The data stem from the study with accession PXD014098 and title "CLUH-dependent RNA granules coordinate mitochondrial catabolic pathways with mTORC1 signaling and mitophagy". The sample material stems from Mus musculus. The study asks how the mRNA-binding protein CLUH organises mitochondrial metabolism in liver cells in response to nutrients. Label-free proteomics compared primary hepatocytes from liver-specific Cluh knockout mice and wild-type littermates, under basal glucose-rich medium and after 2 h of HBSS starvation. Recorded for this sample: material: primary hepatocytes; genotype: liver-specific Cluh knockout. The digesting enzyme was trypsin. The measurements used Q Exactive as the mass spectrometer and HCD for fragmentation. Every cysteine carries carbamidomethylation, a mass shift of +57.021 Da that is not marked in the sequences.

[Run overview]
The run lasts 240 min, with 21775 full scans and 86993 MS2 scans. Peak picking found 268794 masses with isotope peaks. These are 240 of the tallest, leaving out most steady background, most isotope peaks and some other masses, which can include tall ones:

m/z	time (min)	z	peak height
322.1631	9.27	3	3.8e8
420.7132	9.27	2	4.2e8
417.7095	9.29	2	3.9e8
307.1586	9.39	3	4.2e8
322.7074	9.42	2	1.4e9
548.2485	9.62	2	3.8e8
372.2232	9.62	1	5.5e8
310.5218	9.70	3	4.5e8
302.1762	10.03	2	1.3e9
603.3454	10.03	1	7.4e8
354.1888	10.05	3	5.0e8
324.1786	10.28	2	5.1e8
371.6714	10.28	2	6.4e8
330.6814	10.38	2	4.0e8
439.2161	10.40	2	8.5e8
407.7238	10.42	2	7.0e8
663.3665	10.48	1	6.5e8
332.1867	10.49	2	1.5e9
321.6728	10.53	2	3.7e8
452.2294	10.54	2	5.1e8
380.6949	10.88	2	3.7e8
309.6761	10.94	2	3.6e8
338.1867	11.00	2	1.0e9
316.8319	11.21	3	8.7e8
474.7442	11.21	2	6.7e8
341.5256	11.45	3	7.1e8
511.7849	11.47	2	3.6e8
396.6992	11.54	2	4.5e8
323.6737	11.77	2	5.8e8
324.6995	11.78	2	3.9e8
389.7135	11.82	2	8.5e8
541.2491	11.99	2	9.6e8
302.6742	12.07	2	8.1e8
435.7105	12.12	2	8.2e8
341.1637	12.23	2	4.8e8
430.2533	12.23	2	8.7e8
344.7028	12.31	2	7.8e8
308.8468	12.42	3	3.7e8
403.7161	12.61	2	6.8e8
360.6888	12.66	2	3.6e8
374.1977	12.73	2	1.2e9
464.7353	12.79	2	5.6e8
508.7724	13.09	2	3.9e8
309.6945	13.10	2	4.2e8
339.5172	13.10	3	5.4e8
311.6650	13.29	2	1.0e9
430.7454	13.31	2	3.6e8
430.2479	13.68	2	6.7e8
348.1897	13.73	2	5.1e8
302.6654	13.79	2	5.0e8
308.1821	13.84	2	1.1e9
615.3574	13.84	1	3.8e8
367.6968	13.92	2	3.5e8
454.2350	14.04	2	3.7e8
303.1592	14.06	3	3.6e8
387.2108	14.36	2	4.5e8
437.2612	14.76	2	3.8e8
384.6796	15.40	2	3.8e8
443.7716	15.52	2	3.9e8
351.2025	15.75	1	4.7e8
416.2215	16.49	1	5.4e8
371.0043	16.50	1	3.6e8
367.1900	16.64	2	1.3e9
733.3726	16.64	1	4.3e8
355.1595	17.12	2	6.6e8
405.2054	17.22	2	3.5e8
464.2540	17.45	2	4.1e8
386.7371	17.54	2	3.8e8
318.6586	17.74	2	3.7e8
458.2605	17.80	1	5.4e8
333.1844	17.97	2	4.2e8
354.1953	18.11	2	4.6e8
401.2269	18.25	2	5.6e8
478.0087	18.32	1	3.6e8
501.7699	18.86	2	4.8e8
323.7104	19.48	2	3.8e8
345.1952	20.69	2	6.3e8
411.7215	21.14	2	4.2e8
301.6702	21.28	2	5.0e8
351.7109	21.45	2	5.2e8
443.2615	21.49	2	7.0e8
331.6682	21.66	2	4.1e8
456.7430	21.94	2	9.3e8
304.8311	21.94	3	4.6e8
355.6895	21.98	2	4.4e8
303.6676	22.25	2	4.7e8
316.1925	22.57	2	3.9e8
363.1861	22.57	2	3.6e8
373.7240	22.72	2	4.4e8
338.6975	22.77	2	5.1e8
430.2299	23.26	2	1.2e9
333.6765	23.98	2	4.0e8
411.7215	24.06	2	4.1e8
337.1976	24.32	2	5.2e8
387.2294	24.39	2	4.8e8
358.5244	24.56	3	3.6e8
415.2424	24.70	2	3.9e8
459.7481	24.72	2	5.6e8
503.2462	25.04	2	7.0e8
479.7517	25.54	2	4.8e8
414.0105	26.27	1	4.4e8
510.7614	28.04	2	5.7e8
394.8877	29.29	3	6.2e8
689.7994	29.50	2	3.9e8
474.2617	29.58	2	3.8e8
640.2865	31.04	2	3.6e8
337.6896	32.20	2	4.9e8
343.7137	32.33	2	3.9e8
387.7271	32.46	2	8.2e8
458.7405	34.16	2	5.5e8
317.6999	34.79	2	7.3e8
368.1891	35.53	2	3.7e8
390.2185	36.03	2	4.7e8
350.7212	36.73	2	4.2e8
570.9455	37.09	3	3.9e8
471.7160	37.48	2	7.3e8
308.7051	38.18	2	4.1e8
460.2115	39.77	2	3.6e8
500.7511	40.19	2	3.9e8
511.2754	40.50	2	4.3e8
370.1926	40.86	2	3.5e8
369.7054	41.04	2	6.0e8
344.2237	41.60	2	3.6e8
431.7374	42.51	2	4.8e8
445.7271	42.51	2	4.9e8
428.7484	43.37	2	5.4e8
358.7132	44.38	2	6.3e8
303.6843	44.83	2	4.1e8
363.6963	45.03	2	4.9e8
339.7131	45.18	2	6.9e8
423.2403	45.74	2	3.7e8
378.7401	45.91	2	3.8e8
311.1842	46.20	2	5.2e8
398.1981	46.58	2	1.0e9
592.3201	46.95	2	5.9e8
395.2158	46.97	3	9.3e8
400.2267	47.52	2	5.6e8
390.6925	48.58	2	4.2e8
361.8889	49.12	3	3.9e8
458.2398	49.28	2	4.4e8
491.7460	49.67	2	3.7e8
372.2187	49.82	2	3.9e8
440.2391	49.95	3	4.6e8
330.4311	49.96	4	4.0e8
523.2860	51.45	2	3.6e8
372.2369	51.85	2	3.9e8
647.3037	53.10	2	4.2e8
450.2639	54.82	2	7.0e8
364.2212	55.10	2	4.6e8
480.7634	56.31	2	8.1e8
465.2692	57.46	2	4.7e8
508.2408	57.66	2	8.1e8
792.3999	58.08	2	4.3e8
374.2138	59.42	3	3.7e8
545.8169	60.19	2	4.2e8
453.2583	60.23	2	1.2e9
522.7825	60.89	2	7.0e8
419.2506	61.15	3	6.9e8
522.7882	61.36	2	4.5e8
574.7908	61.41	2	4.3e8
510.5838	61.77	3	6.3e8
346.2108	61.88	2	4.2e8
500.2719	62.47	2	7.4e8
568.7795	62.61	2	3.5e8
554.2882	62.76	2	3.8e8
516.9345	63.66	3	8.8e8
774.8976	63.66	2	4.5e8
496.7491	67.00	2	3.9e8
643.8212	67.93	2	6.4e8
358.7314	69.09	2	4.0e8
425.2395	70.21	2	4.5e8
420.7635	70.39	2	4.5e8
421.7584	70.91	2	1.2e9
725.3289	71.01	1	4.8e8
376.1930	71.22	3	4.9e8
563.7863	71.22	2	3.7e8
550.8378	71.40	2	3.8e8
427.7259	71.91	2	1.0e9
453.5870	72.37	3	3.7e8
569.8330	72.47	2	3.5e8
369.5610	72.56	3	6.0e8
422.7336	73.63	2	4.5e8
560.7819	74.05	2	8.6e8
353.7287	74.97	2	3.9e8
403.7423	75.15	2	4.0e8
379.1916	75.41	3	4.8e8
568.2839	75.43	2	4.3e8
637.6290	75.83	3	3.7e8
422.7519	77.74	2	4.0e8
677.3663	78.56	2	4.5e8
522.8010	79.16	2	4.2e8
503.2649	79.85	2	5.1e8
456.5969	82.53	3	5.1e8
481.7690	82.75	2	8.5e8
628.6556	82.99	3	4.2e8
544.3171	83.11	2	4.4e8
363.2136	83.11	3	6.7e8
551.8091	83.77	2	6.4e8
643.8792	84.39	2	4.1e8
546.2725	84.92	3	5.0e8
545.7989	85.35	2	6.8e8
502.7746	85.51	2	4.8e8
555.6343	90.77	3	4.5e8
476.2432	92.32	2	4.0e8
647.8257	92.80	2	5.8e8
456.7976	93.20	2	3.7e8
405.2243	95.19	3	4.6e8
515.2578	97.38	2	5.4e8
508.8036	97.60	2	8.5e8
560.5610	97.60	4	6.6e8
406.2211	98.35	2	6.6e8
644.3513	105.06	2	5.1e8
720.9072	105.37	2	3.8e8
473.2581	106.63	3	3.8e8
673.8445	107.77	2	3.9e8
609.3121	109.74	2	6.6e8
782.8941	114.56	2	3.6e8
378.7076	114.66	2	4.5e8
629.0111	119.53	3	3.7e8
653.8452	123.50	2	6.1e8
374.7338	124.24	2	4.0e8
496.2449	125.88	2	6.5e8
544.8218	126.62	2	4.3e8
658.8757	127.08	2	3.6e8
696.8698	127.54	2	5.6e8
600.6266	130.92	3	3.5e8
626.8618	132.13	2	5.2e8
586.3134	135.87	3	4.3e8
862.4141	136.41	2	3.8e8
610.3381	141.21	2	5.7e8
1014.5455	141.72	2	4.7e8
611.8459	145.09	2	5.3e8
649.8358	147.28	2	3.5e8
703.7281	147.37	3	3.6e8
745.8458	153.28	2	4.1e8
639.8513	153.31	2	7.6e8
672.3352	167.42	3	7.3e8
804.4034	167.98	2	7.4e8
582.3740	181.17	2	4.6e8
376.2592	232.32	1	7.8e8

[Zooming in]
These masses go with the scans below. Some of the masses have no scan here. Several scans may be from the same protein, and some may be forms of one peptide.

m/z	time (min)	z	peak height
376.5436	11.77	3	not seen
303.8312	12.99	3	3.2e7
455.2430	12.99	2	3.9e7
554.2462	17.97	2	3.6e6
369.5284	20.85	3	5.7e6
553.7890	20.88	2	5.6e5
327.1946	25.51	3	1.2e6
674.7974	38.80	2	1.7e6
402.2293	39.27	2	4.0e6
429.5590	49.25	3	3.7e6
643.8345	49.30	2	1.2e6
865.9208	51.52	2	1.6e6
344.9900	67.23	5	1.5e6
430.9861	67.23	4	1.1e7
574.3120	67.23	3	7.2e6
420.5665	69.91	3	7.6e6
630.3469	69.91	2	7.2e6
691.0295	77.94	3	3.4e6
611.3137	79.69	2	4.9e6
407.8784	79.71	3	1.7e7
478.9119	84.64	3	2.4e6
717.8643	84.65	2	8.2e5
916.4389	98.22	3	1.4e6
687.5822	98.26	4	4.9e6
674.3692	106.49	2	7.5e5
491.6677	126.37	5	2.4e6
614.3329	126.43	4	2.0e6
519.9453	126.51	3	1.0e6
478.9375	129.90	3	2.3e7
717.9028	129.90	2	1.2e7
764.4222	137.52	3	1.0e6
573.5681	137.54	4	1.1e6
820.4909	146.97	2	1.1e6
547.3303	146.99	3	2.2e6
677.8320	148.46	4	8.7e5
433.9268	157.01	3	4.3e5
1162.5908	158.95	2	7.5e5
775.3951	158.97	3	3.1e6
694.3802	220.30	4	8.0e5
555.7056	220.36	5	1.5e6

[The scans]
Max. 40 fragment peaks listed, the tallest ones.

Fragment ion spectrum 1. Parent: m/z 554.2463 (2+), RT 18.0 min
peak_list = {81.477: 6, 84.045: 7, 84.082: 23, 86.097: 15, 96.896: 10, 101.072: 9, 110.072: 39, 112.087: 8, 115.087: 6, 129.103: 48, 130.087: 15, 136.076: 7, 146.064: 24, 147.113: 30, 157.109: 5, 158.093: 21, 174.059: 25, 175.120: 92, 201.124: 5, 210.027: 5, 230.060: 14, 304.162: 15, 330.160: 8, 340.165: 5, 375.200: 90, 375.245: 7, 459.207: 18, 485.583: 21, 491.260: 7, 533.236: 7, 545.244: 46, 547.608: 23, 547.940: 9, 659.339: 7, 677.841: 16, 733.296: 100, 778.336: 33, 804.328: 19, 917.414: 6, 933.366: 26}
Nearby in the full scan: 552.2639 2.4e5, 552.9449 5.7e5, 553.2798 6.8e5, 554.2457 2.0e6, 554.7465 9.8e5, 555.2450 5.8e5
Proposed peptides:
#1 (ac)-MRGGSSDAER [secure, 99%]
Source protein: Mitochondrial adenyl nucleotide antiporter SLC25A23 (Slc25a23, Q6GQS1)
Interpreted peaks: b7 at 733.296, y1 at 175.120, y3 at 375.200, p-H2O++ at 545.244, y8 at 778.336, b1 at 174.059, a1 at 146.064, y1-NH3 at 158.093, b8 at 804.328, y9-NH3++ at 459.207, y2 at 304.162, b2 at 330.160, imm R-NH3 at 112.087, imm E-H2O at 84.045, y9-NH3 at 917.414, y1-H2O at 157.109

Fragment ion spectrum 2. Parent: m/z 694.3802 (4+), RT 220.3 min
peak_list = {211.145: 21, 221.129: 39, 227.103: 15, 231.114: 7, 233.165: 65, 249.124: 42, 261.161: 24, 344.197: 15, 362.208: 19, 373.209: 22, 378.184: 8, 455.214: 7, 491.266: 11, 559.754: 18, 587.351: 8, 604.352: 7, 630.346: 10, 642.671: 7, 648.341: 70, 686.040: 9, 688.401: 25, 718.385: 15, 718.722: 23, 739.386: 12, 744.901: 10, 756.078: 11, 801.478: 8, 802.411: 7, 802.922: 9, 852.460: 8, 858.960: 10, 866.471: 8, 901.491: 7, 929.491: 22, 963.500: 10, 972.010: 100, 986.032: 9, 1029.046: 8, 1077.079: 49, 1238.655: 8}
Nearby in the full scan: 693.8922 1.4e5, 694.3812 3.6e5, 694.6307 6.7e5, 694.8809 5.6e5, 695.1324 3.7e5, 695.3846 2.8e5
Proposed peptides:
#1 LFTFLPLPEIDHIMQLHVKEPEK [secure, 99%]
Source protein: Tyrosine--tRNA ligase, mitochondrial (Yars2, Q8BYL4)
Interpreted peaks: y16++ at 972.010, y16+++ at 648.341, a2 at 233.165, y18++ at 1077.079, internal FT at 249.124, internal FT-CO at 221.129, b2 at 261.161, y18+++ isotope at 718.722, y3 at 373.209, internal LP at 211.145, b3 at 362.208, y18+++ at 718.385, b3-H2O at 344.197, internal PE at 227.103, y19+++ at 756.078, b4-H2O at 491.266, y14++ at 858.960, y5 at 630.346, y16-NH3++ at 963.500, y12++ at 744.901, y17+++ at 686.040, y10 at 1238.655, y7 at 866.471, b5-H2O at 604.352, y13++ at 802.411, internal FT-H2O at 231.114, internal PEID at 455.214

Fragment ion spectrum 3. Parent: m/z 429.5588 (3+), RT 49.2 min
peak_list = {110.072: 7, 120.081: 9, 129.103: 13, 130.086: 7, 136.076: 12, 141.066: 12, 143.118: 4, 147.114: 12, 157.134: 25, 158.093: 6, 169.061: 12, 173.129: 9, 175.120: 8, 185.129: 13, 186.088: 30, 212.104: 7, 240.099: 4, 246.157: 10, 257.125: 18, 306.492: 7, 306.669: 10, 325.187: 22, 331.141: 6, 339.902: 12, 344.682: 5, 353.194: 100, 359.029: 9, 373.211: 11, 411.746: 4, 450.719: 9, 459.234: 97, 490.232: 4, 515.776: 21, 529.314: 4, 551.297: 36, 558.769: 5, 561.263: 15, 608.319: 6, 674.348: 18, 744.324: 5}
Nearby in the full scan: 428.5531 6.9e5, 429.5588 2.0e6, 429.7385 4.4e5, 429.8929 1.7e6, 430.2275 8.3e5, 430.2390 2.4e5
Proposed peptides:
#1 ANAIPDGPRGYR [secure, 98%]
Source protein: Tyrosine--tRNA ligase, mitochondrial (Yars2, Q8BYL4)
Interpreted peaks: y6++ at 353.194, y8++ at 459.234, b2 at 186.088, internal AI-CO at 157.134, y9++ at 515.776, b3 at 257.125, internal AI at 185.129, b2-NH3 at 169.061, imm Y at 136.076, y8-NH3++ at 450.719, y1 at 175.120, a2 at 158.093, y11++ at 608.319, y6-NH3++ at 344.682, b3-NH3 at 240.099

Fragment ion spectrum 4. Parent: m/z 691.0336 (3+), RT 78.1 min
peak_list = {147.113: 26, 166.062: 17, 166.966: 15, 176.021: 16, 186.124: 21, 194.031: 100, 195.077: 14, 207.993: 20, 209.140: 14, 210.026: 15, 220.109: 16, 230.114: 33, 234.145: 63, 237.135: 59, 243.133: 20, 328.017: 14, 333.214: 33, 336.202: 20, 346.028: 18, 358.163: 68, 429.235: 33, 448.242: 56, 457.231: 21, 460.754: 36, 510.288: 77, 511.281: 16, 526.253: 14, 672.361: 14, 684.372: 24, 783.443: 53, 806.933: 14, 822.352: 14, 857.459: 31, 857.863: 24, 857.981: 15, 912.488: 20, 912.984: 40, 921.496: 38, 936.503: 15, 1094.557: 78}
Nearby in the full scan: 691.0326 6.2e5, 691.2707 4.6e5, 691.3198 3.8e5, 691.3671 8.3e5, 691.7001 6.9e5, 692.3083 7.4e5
Proposed peptides:
#1 TQQTNDIELQQEQRIVK [probable, 90%]
Source protein: Beta-mannosidase (Manba, Q8K2I4)
Interpreted peaks: y15-NH3++ at 912.984, y15++ at 921.496, b2 at 230.114, y14++ at 857.459, y1 at 147.113, y15-H2O++ at 912.488, y13++ at 806.933

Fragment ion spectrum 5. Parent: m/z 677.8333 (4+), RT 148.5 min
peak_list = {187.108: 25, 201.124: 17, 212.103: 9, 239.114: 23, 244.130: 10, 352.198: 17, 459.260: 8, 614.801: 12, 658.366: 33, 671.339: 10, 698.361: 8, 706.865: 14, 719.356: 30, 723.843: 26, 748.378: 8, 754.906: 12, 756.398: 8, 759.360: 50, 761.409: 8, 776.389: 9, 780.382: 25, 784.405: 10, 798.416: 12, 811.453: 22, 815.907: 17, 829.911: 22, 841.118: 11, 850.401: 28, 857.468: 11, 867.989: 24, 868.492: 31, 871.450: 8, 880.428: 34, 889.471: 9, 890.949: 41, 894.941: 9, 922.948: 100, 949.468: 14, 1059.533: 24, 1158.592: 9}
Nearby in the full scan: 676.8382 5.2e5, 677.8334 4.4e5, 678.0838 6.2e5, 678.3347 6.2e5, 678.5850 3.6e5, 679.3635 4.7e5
Proposed peptides:
#1 RCTQALYHSSIEALEVMSDQELK [probable, 90%]
Source protein: Tyrosine--tRNA ligase, mitochondrial (Yars2, Q8BYL4)
Interpreted peaks: b13++ at 759.360, b15++ at 880.428, y6 at 719.356, y7 at 850.401, b12++ at 723.843, b14++ at 815.907, y8 at 949.468

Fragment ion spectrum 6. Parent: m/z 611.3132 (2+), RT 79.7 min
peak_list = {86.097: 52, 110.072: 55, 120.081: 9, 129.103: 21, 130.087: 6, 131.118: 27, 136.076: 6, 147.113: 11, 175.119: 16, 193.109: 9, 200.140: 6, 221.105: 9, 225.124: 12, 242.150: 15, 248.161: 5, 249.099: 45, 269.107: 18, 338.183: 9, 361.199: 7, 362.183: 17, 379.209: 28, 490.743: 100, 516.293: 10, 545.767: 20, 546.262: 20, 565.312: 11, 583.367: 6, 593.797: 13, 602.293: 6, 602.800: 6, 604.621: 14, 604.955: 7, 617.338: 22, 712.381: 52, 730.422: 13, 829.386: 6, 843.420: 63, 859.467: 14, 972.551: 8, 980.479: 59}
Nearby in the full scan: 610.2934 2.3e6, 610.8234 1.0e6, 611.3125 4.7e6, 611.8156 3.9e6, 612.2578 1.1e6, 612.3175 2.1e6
Proposed peptides:
#1 LQHMFQVYR [secure, 99%]
Source protein: Antigen-presenting glycoprotein CD1d1 (Cd1d1, P11609) (or a close relative)
Interpreted peaks: y7++ at 490.743, y6 at 843.420, y7 at 980.479, imm H at 110.072, y5 at 712.381, imm L/I at 86.097, b3 at 379.209, y8-NH3++ at 546.262, internal HM at 269.107, b3-NH3 at 362.183, y1 at 175.119, b2 at 242.150, b2-NH3 at 225.124, y4 at 565.312, imm F at 120.081, y2 at 338.183, b3-H2O at 361.199, p-NH3++ at 602.800, imm Y at 136.076

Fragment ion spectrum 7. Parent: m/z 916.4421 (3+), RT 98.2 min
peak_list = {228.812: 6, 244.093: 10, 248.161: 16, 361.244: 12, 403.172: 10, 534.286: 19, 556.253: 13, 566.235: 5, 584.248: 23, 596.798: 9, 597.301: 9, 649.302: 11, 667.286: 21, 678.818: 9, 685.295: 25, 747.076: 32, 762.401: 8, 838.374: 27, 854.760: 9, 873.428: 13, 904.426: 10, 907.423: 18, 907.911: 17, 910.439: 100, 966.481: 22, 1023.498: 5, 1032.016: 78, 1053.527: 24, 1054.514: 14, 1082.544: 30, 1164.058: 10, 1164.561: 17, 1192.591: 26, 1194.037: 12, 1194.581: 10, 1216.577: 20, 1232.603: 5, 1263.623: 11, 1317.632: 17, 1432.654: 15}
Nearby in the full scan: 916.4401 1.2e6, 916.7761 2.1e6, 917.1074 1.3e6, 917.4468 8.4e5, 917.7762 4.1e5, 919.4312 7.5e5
Proposed peptides:
#1 EGPHYTPPISNYQAPEGRYNDITK [probable, 90%]
Source protein: Large ribosomal subunit protein mL40 (Mrpl40, Q9Z2Q5)
Interpreted peaks: p-H2O+++ at 910.439, y18++ at 1032.016, y19++ at 1082.544, y10 at 1192.591, b6 at 685.295, b5 at 584.248, b6-H2O at 667.286, y20++ isotope at 1164.561, y2 at 248.161, y23+++ at 873.428, a5 at 556.253, y3 at 361.244, b21++ at 1194.037, y11 at 1263.623, y20++ at 1164.058, b4-H2O at 403.172, y10++ isotope at 597.301, y10++ at 596.798, b12++ at 678.818, b5-H2O at 566.235, y18-NH3++ at 1023.498, y21++ at 1232.603

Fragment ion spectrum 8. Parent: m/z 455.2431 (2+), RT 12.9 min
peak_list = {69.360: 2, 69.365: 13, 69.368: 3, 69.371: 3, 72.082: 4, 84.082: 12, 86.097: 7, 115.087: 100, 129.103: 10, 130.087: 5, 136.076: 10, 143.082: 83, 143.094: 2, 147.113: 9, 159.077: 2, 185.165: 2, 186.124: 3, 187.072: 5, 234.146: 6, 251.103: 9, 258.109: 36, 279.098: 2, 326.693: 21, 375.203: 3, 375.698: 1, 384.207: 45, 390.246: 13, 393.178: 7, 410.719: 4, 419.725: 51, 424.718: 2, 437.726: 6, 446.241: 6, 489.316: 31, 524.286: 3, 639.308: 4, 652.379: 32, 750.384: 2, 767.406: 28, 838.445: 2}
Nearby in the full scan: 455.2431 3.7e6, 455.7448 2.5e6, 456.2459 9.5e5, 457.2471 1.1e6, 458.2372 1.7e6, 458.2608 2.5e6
Proposed peptides:
#1 AADYVRSK [secure, 99%]
Source protein: Mitochondrial pyruvate carrier 1 (Mpc1, P63030)
Interpreted peaks: a2 at 115.087, b2 at 143.082, y7++ at 419.725, y6++ at 384.207, b3 at 258.109, y5 at 652.379, y4 at 489.316, y6 at 767.406, y5++ at 326.693, y3 at 390.246, imm K-NH3 at 84.082, y1-H2O at 129.103, imm Y at 136.076, y1 at 147.113, internal DY-CO at 251.103, y2 at 234.146, p-H2O++ at 446.241, y1-NH3 at 130.087, internal AD at 187.072, imm V at 72.082, y7-H2O++ at 410.719, y6-H2O++ at 375.203, y7 at 838.445, internal AD-CO at 159.077, y6-NH3 at 750.384, internal DY at 279.098, y6-NH3++ at 375.698

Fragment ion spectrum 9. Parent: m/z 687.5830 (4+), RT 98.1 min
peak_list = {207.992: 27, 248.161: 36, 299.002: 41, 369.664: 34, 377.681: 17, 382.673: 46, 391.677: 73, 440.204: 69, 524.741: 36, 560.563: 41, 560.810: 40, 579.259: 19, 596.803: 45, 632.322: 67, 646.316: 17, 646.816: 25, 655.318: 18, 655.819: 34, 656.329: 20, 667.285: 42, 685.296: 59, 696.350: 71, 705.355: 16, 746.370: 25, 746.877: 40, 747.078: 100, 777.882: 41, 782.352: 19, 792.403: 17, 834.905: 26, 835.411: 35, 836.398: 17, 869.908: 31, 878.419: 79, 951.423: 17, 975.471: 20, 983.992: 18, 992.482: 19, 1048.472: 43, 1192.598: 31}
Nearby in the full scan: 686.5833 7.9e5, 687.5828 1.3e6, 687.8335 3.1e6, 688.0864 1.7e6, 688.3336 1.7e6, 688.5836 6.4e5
The same neutral mass as scan 7, in a different charge state and at about the same time. The peaks in common include scan 7's b6, y2, y10 and y10++.
Proposed peptides:
#1 EGPHYTPPISNYQAPEGRYNDITK [probable, 90%]
Source protein: Large ribosomal subunit protein mL40 (Mrpl40, Q9Z2Q5)
Interpreted peaks: y15++ at 878.419, b7++ at 391.677, y12++ at 696.350, b8++ at 440.204, y11++ at 632.322, b6 at 685.296, b7-H2O++ at 382.673, y10++ at 596.803, b6-H2O at 667.285, y13++ at 777.882, y2 at 248.161, y14++ isotope at 835.411, y15-NH3++ at 869.908, y10 at 1192.598, y14++ at 834.905, b9 at 992.482, b7 at 782.352
Likely co-fragmented peptide: TNHIGHTGYLNTVTVSPDGSLCASGGK/4 at m/z 686.58, with y6 at 579.259, y9 at 836.398, y10 at 951.423, y11 at 1048.472

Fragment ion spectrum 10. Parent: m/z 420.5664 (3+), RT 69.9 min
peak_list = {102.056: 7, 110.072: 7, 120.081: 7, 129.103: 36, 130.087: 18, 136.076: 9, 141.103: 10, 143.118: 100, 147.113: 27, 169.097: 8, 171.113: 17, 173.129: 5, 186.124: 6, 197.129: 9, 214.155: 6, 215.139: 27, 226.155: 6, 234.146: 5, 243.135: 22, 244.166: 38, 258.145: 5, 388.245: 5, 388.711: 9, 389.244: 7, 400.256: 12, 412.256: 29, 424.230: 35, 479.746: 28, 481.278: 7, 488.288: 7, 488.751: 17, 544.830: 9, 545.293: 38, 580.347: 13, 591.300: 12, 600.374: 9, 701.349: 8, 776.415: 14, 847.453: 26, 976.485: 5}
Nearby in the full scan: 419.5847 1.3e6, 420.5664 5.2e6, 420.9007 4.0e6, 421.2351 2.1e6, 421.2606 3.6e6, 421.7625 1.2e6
Proposed peptides:
#1 GLLEAGKSDLEK [secure, 99%]
Source protein: Antigen-presenting glycoprotein CD1d1 (Cd1d1, P11609) (or a close relative)
Interpreted peaks: a2 at 143.118, y10++ at 545.293, y1-H2O at 129.103, y8++ at 424.230, y9-H2O++ at 479.746, internal LE-CO at 215.139, y1 at 147.113, y8 at 847.453, internal LE at 243.135, y1-NH3 at 130.087, y9++ at 488.751, b2 at 171.113, y7 at 776.415, y5 at 591.300, y7++ at 388.711, imm E at 102.056, y3 at 389.244, internal GK at 186.124, y2-H2O at 258.145

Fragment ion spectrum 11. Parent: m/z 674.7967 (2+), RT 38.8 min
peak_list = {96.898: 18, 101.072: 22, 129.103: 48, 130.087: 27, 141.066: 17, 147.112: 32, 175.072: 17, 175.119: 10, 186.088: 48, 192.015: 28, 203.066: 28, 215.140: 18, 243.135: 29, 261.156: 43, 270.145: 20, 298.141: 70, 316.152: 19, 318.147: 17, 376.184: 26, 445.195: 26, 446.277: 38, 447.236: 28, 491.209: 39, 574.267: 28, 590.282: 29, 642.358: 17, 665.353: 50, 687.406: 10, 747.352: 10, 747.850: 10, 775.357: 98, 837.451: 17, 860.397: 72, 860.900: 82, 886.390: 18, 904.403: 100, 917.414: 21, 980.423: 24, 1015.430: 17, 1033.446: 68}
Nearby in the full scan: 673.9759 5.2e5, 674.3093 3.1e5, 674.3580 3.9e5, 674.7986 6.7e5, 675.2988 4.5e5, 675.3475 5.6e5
Proposed peptides:
#1 DSLEEGQVDDGGK [secure, 99%]
Source protein: Transmembrane and coiled-coil domains protein 1 (Tmcc1, Q69ZZ6)
Interpreted peaks: y9 at 904.403, y8 at 775.357, b3-H2O at 298.141, y10 at 1033.446, internal GQ at 186.088, y1-H2O at 129.103, y3 at 261.156, y5 at 491.209, y1 at 147.112, y6 at 590.282, internal LE at 243.135, b2 at 203.066, y1-NH3 at 130.087, y4 at 376.184, b4 at 445.195, imm Q at 101.072, b3 at 316.152, internal LE-CO at 215.140, y9-H2O at 886.390, y10-H2O at 1015.430, a2 at 175.072

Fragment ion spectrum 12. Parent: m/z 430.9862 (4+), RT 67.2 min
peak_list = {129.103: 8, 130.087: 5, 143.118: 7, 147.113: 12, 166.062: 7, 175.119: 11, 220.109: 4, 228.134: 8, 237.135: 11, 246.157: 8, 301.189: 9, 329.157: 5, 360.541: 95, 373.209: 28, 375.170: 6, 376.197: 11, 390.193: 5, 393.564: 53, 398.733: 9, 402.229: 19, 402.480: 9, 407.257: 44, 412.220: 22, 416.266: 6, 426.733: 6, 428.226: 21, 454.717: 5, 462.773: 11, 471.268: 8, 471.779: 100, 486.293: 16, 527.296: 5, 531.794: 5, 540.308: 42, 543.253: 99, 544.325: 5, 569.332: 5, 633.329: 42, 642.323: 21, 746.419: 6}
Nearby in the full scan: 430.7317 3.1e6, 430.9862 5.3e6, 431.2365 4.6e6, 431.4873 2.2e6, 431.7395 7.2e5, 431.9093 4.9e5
Proposed peptides:
#1 DGRVDVHELRQGLAR [secure, 99%]
Source protein: Mitochondrial adenyl nucleotide antiporter SLC25A23 (Slc25a23, Q6GQS1)
Interpreted peaks: y8++ at 471.779, b5 at 543.253, y9+++ at 360.541, y10+++ at 393.564, y7++ at 407.257, y9++ at 540.308, b6 at 642.323, b4 at 428.226, y14++++ at 402.229, y1 at 175.119, y8-H2O++ at 462.773, internal VH at 237.135, y14++++ isotope at 402.480, y2 at 246.157, y4 at 416.266, p-NH3++++ at 426.733, b7++ at 390.193, y5-NH3 at 527.296, b3 at 329.157, b8++ at 454.717, y9-NH3++ at 531.794, y5 at 544.325
Likely co-fragmented peptide: GGIM(ox)LPEK/2 at m/z 430.73, with y1 at 147.113, b3 at 228.134, y3 at 373.209, b4 at 375.170, y4 at 486.293, y5 at 633.329, y6 at 746.419

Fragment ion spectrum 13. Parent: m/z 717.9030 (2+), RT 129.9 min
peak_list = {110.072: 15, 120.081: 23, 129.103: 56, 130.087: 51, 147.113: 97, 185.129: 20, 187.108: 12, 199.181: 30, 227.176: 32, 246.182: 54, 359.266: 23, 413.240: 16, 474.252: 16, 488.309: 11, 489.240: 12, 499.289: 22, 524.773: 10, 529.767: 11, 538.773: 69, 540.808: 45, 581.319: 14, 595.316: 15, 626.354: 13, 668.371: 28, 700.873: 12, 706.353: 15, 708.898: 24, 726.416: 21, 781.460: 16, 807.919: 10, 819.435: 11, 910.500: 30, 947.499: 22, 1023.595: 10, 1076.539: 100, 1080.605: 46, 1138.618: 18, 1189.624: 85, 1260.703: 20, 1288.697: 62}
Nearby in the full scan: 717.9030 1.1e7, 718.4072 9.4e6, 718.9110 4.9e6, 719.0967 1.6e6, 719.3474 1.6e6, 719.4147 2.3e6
Proposed peptides:
#1 VSFTRDIQELVK [secure, 99%]
Source protein: Antigen-presenting glycoprotein CD1d1 (Cd1d1, P11609) (or a close relative)
Interpreted peaks: b9 at 1076.539, y1 at 147.113, b10 at 1189.624, b9++ at 538.773, b11 at 1288.697, y1-H2O at 129.103, y2 at 246.182, y1-NH3 at 130.087, y11++ at 668.371, p-H2O++ at 708.898, imm F at 120.081, y3 at 359.266, b8 at 947.499, a11 at 1260.703, b8++ at 474.252, b6 at 706.353, b10++ at 595.316, b2 at 187.108, b7 at 819.435, y4 at 488.309, b9-H2O++ at 529.767
Likely co-fragmented peptide: LALDIEITTYRK/2 at m/z 718.41, with b2 at 185.129, b4 at 413.240, y6 at 781.460, y7 at 910.500, y9 at 1138.618

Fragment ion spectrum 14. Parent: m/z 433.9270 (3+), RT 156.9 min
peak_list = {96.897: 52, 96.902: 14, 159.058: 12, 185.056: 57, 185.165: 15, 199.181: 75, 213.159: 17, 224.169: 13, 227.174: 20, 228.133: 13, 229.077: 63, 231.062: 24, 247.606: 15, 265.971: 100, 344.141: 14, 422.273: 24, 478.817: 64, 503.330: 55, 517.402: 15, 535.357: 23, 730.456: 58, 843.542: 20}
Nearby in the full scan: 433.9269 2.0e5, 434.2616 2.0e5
Proposed peptides:
#1 DDLILNIISRK [secure, 99%]
Source protein: Transmembrane protein 126A (Tmem126a, Q9D8Y1)
Interpreted peaks: y8++ at 478.817, y6 at 730.456, y4 at 503.330, b2 at 231.062, y7++ at 422.273, y9++ at 535.357, y7 at 843.542, b3 at 344.141

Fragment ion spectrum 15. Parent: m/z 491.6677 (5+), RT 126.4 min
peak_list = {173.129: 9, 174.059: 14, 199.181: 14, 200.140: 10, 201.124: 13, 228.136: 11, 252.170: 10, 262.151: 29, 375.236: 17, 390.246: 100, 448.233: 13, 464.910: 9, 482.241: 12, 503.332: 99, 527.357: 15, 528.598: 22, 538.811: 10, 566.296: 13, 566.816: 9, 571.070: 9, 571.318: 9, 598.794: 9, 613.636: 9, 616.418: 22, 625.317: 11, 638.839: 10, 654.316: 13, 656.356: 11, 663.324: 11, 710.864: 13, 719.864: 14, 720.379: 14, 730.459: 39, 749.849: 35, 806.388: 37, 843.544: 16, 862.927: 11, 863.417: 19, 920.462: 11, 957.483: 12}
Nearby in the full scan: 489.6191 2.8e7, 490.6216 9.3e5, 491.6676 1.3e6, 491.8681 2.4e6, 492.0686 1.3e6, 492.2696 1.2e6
Relative to scan 14, this peptide measures about 1154.54 Da heavier. Shared peaks include scan 14's y4, y6 and y7.
Proposed peptides:
#1 (ac)-MESHKPSTSKDDLILNIISRK [probable, 90%]
Source protein: Transmembrane protein 126A (Tmem126a, Q9D8Y1)
Interpreted peaks: y3 at 390.246, y4 at 503.332, y6 at 730.459, b14++ at 806.388, b13++ at 749.849, y5 at 616.418, y7 at 843.544, b1 at 174.059, internal IS at 201.124, internal ESHK at 482.241, b15++ at 862.927, internal LN at 228.136, internal LN-CO at 200.140, y4++ at 252.170, b16+++ at 613.636, internal IS-CO at 173.129

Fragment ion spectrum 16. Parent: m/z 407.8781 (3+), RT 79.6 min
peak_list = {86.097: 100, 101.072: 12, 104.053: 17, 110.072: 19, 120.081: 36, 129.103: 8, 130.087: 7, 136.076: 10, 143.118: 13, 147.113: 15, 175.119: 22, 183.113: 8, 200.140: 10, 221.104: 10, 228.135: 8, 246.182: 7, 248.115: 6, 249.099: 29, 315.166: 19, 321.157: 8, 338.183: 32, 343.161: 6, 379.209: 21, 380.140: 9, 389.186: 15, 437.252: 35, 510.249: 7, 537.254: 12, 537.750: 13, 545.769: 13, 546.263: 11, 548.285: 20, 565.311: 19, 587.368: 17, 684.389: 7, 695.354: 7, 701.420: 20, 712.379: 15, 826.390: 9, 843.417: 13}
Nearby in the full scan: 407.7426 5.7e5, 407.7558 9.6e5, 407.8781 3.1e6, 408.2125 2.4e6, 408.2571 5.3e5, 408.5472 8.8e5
Same neutral mass as scan 6, at another charge and at about the same time. The peaks in common include scan 6's b3, y1, y2, y4, y5 and y6.
Proposed peptides:
#1 LQHMFQVYR [secure, 99%]
Source protein: Antigen-presenting glycoprotein CD1d1 (Cd1d1, P11609) (or a close relative)
Interpreted peaks: imm L/I at 86.097, imm F at 120.081, y3 at 437.252, y2 at 338.183, y1 at 175.119, b3 at 379.209, y4-NH3 at 548.285, imm H at 110.072, y4 at 565.311, imm M at 104.053, y5 at 712.379, y6 at 843.417, imm Q at 101.072, y8-NH3++ at 546.263, imm Y at 136.076, internal QV-CO at 200.140, y6-NH3 at 826.390, internal QV at 228.135, y2-NH3 at 321.157, y5-NH3 at 695.354, b4 at 510.249

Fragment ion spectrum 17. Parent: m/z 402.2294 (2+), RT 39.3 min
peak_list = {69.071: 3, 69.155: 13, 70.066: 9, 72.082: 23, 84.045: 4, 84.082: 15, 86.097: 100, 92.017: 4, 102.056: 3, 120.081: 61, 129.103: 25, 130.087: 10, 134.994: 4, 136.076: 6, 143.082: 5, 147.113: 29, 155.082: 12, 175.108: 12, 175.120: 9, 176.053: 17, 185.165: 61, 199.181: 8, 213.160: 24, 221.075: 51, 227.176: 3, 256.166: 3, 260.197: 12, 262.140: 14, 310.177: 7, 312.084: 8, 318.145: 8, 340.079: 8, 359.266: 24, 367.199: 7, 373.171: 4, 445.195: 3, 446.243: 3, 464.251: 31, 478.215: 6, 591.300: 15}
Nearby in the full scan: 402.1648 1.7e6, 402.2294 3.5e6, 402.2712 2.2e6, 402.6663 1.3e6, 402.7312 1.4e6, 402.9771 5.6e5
Proposed peptides:
#1 IVLSEDK [probable, 95%]
Source protein: Beta-mannosidase (Manba, Q8K2I4)
Interpreted peaks: imm L/I at 86.097, a2 at 185.165, y1 at 147.113, y1-H2O at 129.103, b2 at 213.160, imm V at 72.082, imm K-NH3 at 84.082, y5 at 591.300, y2 at 262.140, y1-NH3 at 130.087, y4 at 478.215, imm E-H2O at 84.045, y3-H2O at 373.171, internal LSED at 445.195, imm E at 102.056

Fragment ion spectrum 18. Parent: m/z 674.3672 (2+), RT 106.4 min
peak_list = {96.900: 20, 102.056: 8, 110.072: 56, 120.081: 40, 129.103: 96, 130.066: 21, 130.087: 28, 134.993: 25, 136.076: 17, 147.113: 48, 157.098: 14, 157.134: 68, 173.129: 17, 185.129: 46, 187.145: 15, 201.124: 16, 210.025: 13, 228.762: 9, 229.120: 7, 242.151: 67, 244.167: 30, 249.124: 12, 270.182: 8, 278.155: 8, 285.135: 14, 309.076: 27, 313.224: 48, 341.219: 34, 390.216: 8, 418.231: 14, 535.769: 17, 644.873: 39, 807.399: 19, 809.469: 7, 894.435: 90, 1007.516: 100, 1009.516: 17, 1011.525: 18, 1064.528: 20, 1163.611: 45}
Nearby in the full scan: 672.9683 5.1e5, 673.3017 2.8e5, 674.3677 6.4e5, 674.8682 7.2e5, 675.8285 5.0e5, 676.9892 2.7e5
Proposed peptides:
#1 ALGVISNFQSSPK [secure, 99%]
Source protein: Transmembrane and coiled-coil domains protein 1 (Tmcc1, Q69ZZ6)
Interpreted peaks: y9 at 1007.516, y1-H2O at 129.103, y8 at 894.435, a2 at 157.134, b3 at 242.151, a4 at 313.224, y1 at 147.113, b2 at 185.129, y11 at 1163.611, imm F at 120.081, b4 at 341.219, y2 at 244.167, y1-NH3 at 130.087, y7 at 807.399, internal IS-CO at 173.129, internal IS at 201.124, y4 at 418.231, internal GV at 157.098, internal LGV at 270.182

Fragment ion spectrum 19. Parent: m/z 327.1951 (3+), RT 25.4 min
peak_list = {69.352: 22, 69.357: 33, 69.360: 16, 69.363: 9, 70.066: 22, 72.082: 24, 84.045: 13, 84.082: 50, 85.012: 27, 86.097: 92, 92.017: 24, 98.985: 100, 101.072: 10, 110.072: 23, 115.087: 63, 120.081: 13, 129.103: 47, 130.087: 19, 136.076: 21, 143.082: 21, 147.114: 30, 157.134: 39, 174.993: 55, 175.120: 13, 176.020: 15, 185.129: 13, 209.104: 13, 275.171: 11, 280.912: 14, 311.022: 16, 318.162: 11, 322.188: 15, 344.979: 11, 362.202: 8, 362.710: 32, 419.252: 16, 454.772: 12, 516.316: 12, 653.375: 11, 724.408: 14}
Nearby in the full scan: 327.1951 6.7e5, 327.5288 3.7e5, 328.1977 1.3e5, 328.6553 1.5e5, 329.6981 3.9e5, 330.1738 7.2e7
Proposed peptides:
#1 AAIAHLQQK [secure, 99%]
Source protein: Transmembrane and coiled-coil domains protein 1 (Tmcc1, Q69ZZ6)
Interpreted peaks: imm L/I at 86.097, a2 at 115.087, imm K-NH3 at 84.082, y1-H2O at 129.103, y6++ at 362.710, y1 at 147.114, imm H at 110.072, b2 at 143.082, y1-NH3 at 130.087, y7++ at 419.252, internal IAH at 322.188, y6 at 724.408, imm Q-NH3 at 84.045, y8++ at 454.772, y4 at 516.316, y5 at 653.375, y2 at 275.171, imm Q at 101.072

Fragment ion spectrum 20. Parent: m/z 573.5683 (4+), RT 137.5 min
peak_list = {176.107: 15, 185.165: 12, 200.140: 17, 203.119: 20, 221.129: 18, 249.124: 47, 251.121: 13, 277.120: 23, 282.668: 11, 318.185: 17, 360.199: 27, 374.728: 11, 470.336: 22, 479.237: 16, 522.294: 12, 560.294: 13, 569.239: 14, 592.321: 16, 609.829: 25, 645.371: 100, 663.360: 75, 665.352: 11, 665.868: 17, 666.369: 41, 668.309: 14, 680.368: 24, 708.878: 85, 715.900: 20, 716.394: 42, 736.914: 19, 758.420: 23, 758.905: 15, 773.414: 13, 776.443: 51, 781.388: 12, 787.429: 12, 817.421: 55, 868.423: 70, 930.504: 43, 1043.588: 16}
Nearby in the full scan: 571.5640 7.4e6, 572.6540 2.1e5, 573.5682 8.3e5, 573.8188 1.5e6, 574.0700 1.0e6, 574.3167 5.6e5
Proposed peptides:
#1 AGHNVIALVGGSTALLGDPSGRTK [probable, 90%]
Source protein: Tyrosine--tRNA ligase, mitochondrial (Yars2, Q8BYL4)
Interpreted peaks: y6 at 645.371, y15++ at 708.878, b7 at 663.360, y8 at 817.421, b8 at 776.443, y9 at 930.504, y14++ at 680.368, y16++ at 758.420, y10 at 1043.588, b5 at 479.237, b6 at 592.321, y10++ at 522.294

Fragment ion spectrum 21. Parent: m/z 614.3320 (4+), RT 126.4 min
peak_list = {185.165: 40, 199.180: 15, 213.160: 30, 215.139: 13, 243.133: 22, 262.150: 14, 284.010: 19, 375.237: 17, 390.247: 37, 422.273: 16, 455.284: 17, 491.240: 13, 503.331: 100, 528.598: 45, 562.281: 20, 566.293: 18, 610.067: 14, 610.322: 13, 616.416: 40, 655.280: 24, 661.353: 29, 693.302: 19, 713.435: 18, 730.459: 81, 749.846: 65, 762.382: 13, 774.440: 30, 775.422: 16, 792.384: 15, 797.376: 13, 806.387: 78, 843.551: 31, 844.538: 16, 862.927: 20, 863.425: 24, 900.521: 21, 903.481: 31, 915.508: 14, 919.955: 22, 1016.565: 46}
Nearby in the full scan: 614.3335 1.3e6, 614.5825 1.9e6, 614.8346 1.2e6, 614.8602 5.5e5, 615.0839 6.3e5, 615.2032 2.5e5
The same neutral mass as scan 15, in a different charge state and at about the same time. Recurring here: that scan's b13++, b14++, b15++, y3, y4, y5, y6 and y7.
Proposed peptides:
#1 (ac)-MESHKPSTSKDDLILNIISRK [probable, 90%]
Source protein: Transmembrane protein 126A (Tmem126a, Q9D8Y1)
Interpreted peaks: y4 at 503.331, y6 at 730.459, b14++ at 806.387, b13++ at 749.846, y5 at 616.416, y3 at 390.247, y7 at 843.551, b15++ isotope at 863.425, b5 at 655.280, b16++ at 919.955, y16++ at 900.521, b15++ at 862.927, b12++ at 693.302, y6-NH3 at 713.435, internal DLIL at 455.284, y7++ at 422.273, p-NH3++++ at 610.067, p-NH3++++ isotope at 610.322, b14-H2O++ at 797.376

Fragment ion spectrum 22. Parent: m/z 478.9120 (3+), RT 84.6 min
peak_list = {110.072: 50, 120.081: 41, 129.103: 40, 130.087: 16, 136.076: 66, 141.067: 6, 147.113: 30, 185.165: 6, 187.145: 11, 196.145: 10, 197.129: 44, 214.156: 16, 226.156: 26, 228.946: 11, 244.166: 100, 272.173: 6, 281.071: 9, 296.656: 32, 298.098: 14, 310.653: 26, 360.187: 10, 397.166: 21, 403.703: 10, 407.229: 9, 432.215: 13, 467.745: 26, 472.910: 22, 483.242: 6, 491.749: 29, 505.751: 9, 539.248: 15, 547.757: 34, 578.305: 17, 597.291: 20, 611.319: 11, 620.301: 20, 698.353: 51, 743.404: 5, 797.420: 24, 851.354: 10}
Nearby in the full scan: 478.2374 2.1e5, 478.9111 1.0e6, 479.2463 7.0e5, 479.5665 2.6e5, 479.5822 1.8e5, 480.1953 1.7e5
Proposed peptides:
#1 QLVCHVSGFYPK [secure, 99%]
Source protein: Antigen-presenting glycoprotein CD1d1 (Cd1d1, P11609) (or a close relative)
Interpreted peaks: y2 at 244.166, imm Y at 136.076, y6 at 698.353, imm H at 110.072, imm F at 120.081, y1-H2O at 129.103, y9++ at 547.757, y1 at 147.113, y2-H2O at 226.156, b5-H2O++ at 310.653, y8++ at 467.745, y7 at 797.420, p-H2O+++ at 472.910, internal VCH at 397.166, y10++ at 597.291, b5-H2O at 620.301, y1-NH3 at 130.087, a2 at 214.156, y9-NH3++ at 539.248, internal CH at 298.098, b8-H2O++ at 432.215, y5 at 611.319, b6-H2O++ at 360.187, b7-H2O++ at 403.703, y3 at 407.229, b9-H2O++ at 505.751, b4-H2O at 483.242

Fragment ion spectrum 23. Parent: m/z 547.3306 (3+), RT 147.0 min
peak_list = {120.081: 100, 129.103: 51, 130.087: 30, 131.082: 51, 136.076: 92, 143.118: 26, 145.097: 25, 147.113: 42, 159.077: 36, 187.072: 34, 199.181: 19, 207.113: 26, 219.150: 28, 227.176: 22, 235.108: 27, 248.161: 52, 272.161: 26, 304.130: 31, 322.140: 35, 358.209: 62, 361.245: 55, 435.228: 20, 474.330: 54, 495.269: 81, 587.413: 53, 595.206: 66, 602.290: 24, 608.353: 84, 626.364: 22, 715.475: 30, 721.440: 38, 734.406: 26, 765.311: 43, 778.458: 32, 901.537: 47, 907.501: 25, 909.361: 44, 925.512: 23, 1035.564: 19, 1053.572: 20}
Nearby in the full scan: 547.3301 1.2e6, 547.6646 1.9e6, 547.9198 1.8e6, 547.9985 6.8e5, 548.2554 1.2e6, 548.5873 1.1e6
Proposed peptides:
#1 ENIRLLGEQIILTK [secure, 99%]
Source protein: Protein PET117 homolog, mitochondrial (Pet117, P0DJF2)
Interpreted peaks: b5-H2O at 608.353, b4-H2O at 495.269, y3 at 361.245, y4 at 474.330, y5 at 587.413, y2 at 248.161, y1-H2O at 129.103, y8 at 901.537, y1 at 147.113, b6-H2O at 721.440, internal GE-CO at 159.077, internal GE at 187.072, b7-H2O at 778.458, y6 at 715.475, y1-NH3 at 130.087, b8-H2O at 907.501, b8 at 925.512, internal LL at 227.176, b5 at 626.364, b9 at 1053.572, b9-H2O at 1035.564, internal LL-CO at 199.181

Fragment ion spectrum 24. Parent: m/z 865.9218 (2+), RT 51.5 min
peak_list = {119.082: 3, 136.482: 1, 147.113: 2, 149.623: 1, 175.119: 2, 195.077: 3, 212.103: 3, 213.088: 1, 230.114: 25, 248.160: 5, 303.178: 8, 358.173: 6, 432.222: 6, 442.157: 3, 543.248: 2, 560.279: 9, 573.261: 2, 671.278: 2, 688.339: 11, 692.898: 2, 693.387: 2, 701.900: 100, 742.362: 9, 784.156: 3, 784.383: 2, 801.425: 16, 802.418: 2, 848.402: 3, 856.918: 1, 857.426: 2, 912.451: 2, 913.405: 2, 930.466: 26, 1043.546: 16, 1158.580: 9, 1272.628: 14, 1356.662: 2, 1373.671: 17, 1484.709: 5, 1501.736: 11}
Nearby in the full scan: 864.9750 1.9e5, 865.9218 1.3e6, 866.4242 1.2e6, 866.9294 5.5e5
Proposed peptides:
#1 TQQTNDIELQQEQR [secure, 99%]
Source protein: Beta-mannosidase (Manba, Q8K2I4)
Interpreted peaks: y7 at 930.466, b2 at 230.114, y11 at 1373.671, y6 at 801.425, y8 at 1043.546, y10 at 1272.628, y5 at 688.339, y12 at 1501.736, y9 at 1158.580, y4 at 560.279, y12-H2O++ at 742.362, y2 at 303.178, y3 at 432.222, b3 at 358.173, y12-NH3 at 1484.709, b2-H2O at 212.103, y1 at 175.119, y7-H2O at 912.451, p-H2O++ isotope at 857.426, y4-NH3 at 543.248, b5 at 573.261, p-H2O++ at 856.918, b2-NH3 at 213.088

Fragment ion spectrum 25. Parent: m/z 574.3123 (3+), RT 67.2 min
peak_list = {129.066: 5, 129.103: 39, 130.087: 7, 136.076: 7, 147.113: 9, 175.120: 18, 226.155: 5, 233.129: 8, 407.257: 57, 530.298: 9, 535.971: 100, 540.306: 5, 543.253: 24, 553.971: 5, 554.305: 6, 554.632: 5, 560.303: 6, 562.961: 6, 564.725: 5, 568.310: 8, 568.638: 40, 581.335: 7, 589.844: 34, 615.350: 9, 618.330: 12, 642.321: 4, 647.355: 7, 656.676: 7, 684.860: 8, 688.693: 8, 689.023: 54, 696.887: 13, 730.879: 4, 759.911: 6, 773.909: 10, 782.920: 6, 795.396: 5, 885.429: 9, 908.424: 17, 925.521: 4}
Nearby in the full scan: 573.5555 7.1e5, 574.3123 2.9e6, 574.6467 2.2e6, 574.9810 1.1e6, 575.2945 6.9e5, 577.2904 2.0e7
The same neutral mass as scan 12, at another charge and at about the same time. The peaks in common include scan 12's b5, b6, y1, y7++ and y9++.
Proposed peptides:
#1 DGRVDVHELRQGLAR [probable, 90%]
Source protein: Mitochondrial adenyl nucleotide antiporter SLC25A23 (Slc25a23, Q6GQS1)
Interpreted peaks: y14+++ at 535.971, y7++ at 407.257, p-NH3+++ at 568.638, y10++ at 589.844, b5 at 543.253, y1 at 175.120, b8 at 908.424, y12++ at 696.887, b14++ at 773.909, p-H2O+++ at 568.310, y11++ at 647.355, y9++ at 540.306, b6 at 642.321, y8-NH3 at 925.521

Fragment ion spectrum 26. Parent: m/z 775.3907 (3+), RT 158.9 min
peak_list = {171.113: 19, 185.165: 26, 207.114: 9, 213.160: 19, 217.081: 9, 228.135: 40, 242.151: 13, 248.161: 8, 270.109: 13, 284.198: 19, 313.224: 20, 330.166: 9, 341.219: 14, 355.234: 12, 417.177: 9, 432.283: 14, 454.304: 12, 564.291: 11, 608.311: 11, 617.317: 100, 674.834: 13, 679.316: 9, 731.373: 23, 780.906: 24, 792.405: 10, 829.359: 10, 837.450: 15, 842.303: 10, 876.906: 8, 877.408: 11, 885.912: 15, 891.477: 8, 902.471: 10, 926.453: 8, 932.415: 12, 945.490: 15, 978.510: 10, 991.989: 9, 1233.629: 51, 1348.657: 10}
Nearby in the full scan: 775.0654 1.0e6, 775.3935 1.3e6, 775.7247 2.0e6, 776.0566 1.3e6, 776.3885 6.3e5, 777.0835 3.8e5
Proposed peptides:
#1 EASFSELVLDPGTSVIDTCRK [secure, 99%]
Source protein: Tyrosine--tRNA ligase, mitochondrial (Yars2, Q8BYL4)
Interpreted peaks: y11++ at 617.317, y11 at 1233.629, internal LV-CO at 185.165, y14++ at 780.906, y13++ at 731.373, internal LV at 213.160, y17++ at 945.490, y15++ at 837.450, b3-H2O at 270.109, y12++ at 674.834, y4 at 564.291, y11-H2O++ at 608.311, y12 at 1348.657, y6 at 792.405, y8 at 978.510, y5 at 679.316, internal SEL at 330.166, b4-H2O at 417.177, internal SE at 217.081, y7 at 891.477

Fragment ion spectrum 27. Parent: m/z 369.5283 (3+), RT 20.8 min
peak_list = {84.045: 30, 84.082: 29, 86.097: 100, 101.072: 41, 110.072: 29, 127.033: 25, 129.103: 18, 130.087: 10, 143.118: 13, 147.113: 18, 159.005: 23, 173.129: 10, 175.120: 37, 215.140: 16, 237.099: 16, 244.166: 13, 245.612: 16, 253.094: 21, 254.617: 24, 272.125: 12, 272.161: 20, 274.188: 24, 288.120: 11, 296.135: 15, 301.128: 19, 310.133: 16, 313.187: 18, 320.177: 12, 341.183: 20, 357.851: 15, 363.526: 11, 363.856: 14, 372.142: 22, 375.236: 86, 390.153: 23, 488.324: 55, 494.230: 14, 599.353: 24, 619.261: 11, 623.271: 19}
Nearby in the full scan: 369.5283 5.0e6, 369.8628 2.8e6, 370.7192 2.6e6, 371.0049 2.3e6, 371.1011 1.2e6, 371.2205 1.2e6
Proposed peptides:
#1 DHHTQLTVR [secure, 99%]
Source protein: Beta-mannosidase (Manba, Q8K2I4)
Interpreted peaks: imm L/I at 86.097, y3 at 375.236, y4 at 488.324, imm Q at 101.072, y1 at 175.120, imm Q-NH3 at 84.045, imm H at 110.072, y2 at 274.188, y5-NH3 at 599.353, b3 at 390.153, b3-H2O at 372.142, b2 at 253.094, b5-H2O++ at 301.128, b5++ at 310.133, internal LT at 215.140, b4-H2O++ at 237.099, p-NH3+++ at 363.856, p-H2O+++ at 363.526, b5 at 619.261

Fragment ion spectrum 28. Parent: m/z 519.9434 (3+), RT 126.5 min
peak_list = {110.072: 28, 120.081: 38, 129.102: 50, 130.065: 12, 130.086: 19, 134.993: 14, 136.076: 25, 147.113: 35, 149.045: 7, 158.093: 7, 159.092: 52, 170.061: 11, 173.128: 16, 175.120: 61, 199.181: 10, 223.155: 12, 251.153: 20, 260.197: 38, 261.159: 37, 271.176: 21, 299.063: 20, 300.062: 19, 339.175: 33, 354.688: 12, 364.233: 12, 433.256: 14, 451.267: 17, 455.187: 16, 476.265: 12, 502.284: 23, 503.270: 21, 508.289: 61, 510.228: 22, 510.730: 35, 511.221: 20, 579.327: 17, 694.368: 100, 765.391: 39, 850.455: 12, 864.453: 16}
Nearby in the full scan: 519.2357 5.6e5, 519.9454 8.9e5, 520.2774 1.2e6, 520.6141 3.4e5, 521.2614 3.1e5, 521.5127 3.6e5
Proposed peptides:
#1 HILSQEGVWGLYR [secure, 99%]
Source protein: Mitochondrial adenyl nucleotide antiporter SLC25A23 (Slc25a23, Q6GQS1)
Interpreted peaks: y5 at 694.368, y4 at 508.289, y1 at 175.120, imm W at 159.092, b7 at 765.391, y5-NH3++ at 339.175, imm H at 110.072, imm Y at 136.076, b2 at 251.153, b4 at 451.267, b5 at 579.327, b8 at 864.453, b4-H2O at 433.256, b6++ at 354.688, y7 at 850.455, a2 at 223.155, b3 at 364.233, y1-NH3 at 158.093

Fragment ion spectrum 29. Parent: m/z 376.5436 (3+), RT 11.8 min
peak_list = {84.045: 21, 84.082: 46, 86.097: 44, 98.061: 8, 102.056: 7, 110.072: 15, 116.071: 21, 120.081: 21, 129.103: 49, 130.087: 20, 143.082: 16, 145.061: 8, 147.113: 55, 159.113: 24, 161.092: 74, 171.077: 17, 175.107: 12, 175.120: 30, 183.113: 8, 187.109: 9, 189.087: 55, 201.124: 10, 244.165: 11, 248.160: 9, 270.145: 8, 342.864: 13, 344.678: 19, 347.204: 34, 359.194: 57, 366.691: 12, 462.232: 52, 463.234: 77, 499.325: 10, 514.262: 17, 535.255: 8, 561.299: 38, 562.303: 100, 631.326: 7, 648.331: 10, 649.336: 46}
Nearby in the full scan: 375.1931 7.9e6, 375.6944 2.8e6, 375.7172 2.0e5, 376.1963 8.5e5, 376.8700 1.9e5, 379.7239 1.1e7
Proposed peptides: none found

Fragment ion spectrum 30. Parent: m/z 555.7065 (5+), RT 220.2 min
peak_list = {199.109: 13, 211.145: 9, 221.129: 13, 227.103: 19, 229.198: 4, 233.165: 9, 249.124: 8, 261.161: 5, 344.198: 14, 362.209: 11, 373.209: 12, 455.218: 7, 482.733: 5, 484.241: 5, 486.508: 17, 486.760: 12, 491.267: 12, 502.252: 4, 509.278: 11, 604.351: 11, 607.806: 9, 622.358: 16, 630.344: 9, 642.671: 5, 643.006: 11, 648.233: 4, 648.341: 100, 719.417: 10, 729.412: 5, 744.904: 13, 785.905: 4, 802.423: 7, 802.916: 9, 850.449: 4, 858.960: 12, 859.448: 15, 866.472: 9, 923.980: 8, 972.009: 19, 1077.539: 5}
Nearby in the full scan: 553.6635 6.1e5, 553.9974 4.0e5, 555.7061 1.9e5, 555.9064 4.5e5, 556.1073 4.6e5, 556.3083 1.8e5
Same neutral mass as scan 2, at another charge and at about the same time. Shared peaks include scan 2's y3, y5, y7, y12++, y13++, y14++, y16++ and y16+++.
Proposed peptides:
#1 LFTFLPLPEIDHIMQLHVKEPEK [secure, 99%]
Source protein: Tyrosine--tRNA ligase, mitochondrial (Yars2, Q8BYL4)
Interpreted peaks: y16+++ at 648.341, internal PE at 227.103, y16++ at 972.009, b5 at 622.358, b3-H2O at 344.198, internal PE-CO at 199.109, internal FT-CO at 221.129, y12++ at 744.904, y3 at 373.209, y14++ at 858.960, b4-H2O at 491.267, b4 at 509.278, b5-H2O at 604.351, b3 at 362.209, b6 at 719.417, internal LP at 211.145, y5 at 630.344, y7 at 866.472, a2 at 233.165, internal FT at 249.124, internal PEID at 455.218, y13++ at 802.423, b2 at 261.161, y4-H2O at 484.241, y6 at 729.412, y4 at 502.252, y14-NH3++ at 850.449

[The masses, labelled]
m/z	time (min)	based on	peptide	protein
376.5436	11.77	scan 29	unlabelled	-
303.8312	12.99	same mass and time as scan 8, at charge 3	AADYVRSK	Mpc1
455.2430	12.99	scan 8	AADYVRSK	Mpc1
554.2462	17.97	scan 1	(ac)-MRGGSSDAER	Slc25a23
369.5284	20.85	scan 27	DHHTQLTVR	Manba
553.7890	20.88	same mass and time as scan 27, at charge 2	DHHTQLTVR	Manba
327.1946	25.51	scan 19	AAIAHLQQK	Tmcc1
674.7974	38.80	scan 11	DSLEEGQVDDGGK	Tmcc1
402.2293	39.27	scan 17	IVLSEDK	Manba
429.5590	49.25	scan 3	ANAIPDGPRGYR	Yars2
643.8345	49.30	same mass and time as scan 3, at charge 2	ANAIPDGPRGYR	Yars2
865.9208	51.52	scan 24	TQQTNDIELQQEQR	Manba
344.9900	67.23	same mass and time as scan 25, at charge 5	DGRVDVHELRQGLAR	Slc25a23
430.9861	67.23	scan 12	DGRVDVHELRQGLAR	Slc25a23
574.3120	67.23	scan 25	DGRVDVHELRQGLAR	Slc25a23
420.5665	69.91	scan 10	GLLEAGKSDLEK	Cd1d1 (or a close relative)
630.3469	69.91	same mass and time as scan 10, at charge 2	GLLEAGKSDLEK	Cd1d1 (or a close relative)
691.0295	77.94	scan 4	TQQTNDIELQQEQRIVK	Manba
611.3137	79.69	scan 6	LQHMFQVYR	Cd1d1 (or a close relative)
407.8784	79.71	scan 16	LQHMFQVYR	Cd1d1 (or a close relative)
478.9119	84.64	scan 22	QLVCHVSGFYPK	Cd1d1 (or a close relative)
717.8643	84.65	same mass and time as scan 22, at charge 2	QLVCHVSGFYPK	Cd1d1 (or a close relative)
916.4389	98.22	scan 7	EGPHYTPPISNYQAPEGRYNDITK	Mrpl40
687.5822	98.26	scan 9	EGPHYTPPISNYQAPEGRYNDITK	Mrpl40
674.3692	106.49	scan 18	ALGVISNFQSSPK	Tmcc1
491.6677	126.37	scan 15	(ac)-MESHKPSTSKDDLILNIISRK	Tmem126a
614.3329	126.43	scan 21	(ac)-MESHKPSTSKDDLILNIISRK	Tmem126a
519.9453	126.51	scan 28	HILSQEGVWGLYR	Slc25a23
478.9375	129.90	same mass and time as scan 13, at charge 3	VSFTRDIQELVK	Cd1d1 (or a close relative)
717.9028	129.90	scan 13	VSFTRDIQELVK	Cd1d1 (or a close relative)
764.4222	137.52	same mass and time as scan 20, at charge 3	AGHNVIALVGGSTALLGDPSGRTK	Yars2
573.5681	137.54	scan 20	AGHNVIALVGGSTALLGDPSGRTK	Yars2
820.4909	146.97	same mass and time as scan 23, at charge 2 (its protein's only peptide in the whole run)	ENIRLLGEQIILTK	Pet117 (rests on one peptide)
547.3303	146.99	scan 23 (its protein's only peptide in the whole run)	ENIRLLGEQIILTK	Pet117 (rests on one peptide)
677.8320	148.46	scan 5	RCTQALYHSSIEALEVMSDQELK	Yars2
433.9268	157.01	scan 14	DDLILNIISRK	Tmem126a
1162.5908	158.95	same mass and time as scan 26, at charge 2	EASFSELVLDPGTSVIDTCRK	Yars2
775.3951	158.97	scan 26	EASFSELVLDPGTSVIDTCRK	Yars2
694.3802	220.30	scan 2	LFTFLPLPEIDHIMQLHVKEPEK	Yars2
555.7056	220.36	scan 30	LFTFLPLPEIDHIMQLHVKEPEK	Yars2

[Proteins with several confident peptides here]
- Scans 1, 12, 25 and 28: 3 peptides of Mitochondrial adenyl nucleotide antiporter SLC25A23 (Slc25a23, Q6GQS1). These scans cover residues 1-10, 26-40 and 423-435 of its 467 residues.
- Scans 2, 3, 5, 20, 26 and 30: 5 peptides of Tyrosine--tRNA ligase, mitochondrial (Yars2, Q8BYL4). These scans cover residues 99-122, 315-337, 363-385 and 390-422 of its 472 residues.
- Scans 4, 17, 24 and 27: 4 peptides of Beta-mannosidase (Manba, Q8K2I4). These scans cover residues 260-276, 492-498 and 713-721 of its 879 residues.
- Scans 6, 10, 13, 16 and 22: 4 peptides of Antigen-presenting glycoprotein CD1d1 (Cd1d1, P11609). These scans cover residues 84-104, 192-203 and 223-234 of its 336 residues. Each could also come from a close relative.
- Scans 11, 18 and 19: 3 peptides of Transmembrane and coiled-coil domains protein 1 (Tmcc1, Q69ZZ6). These scans cover residues 228-236 and 387-412 of its 649 residues.
- Scans 14, 15 and 21: 2 peptides of Transmembrane protein 126A (Tmem126a, Q9D8Y1). These scans cover residues 1-21 of its 196 residues.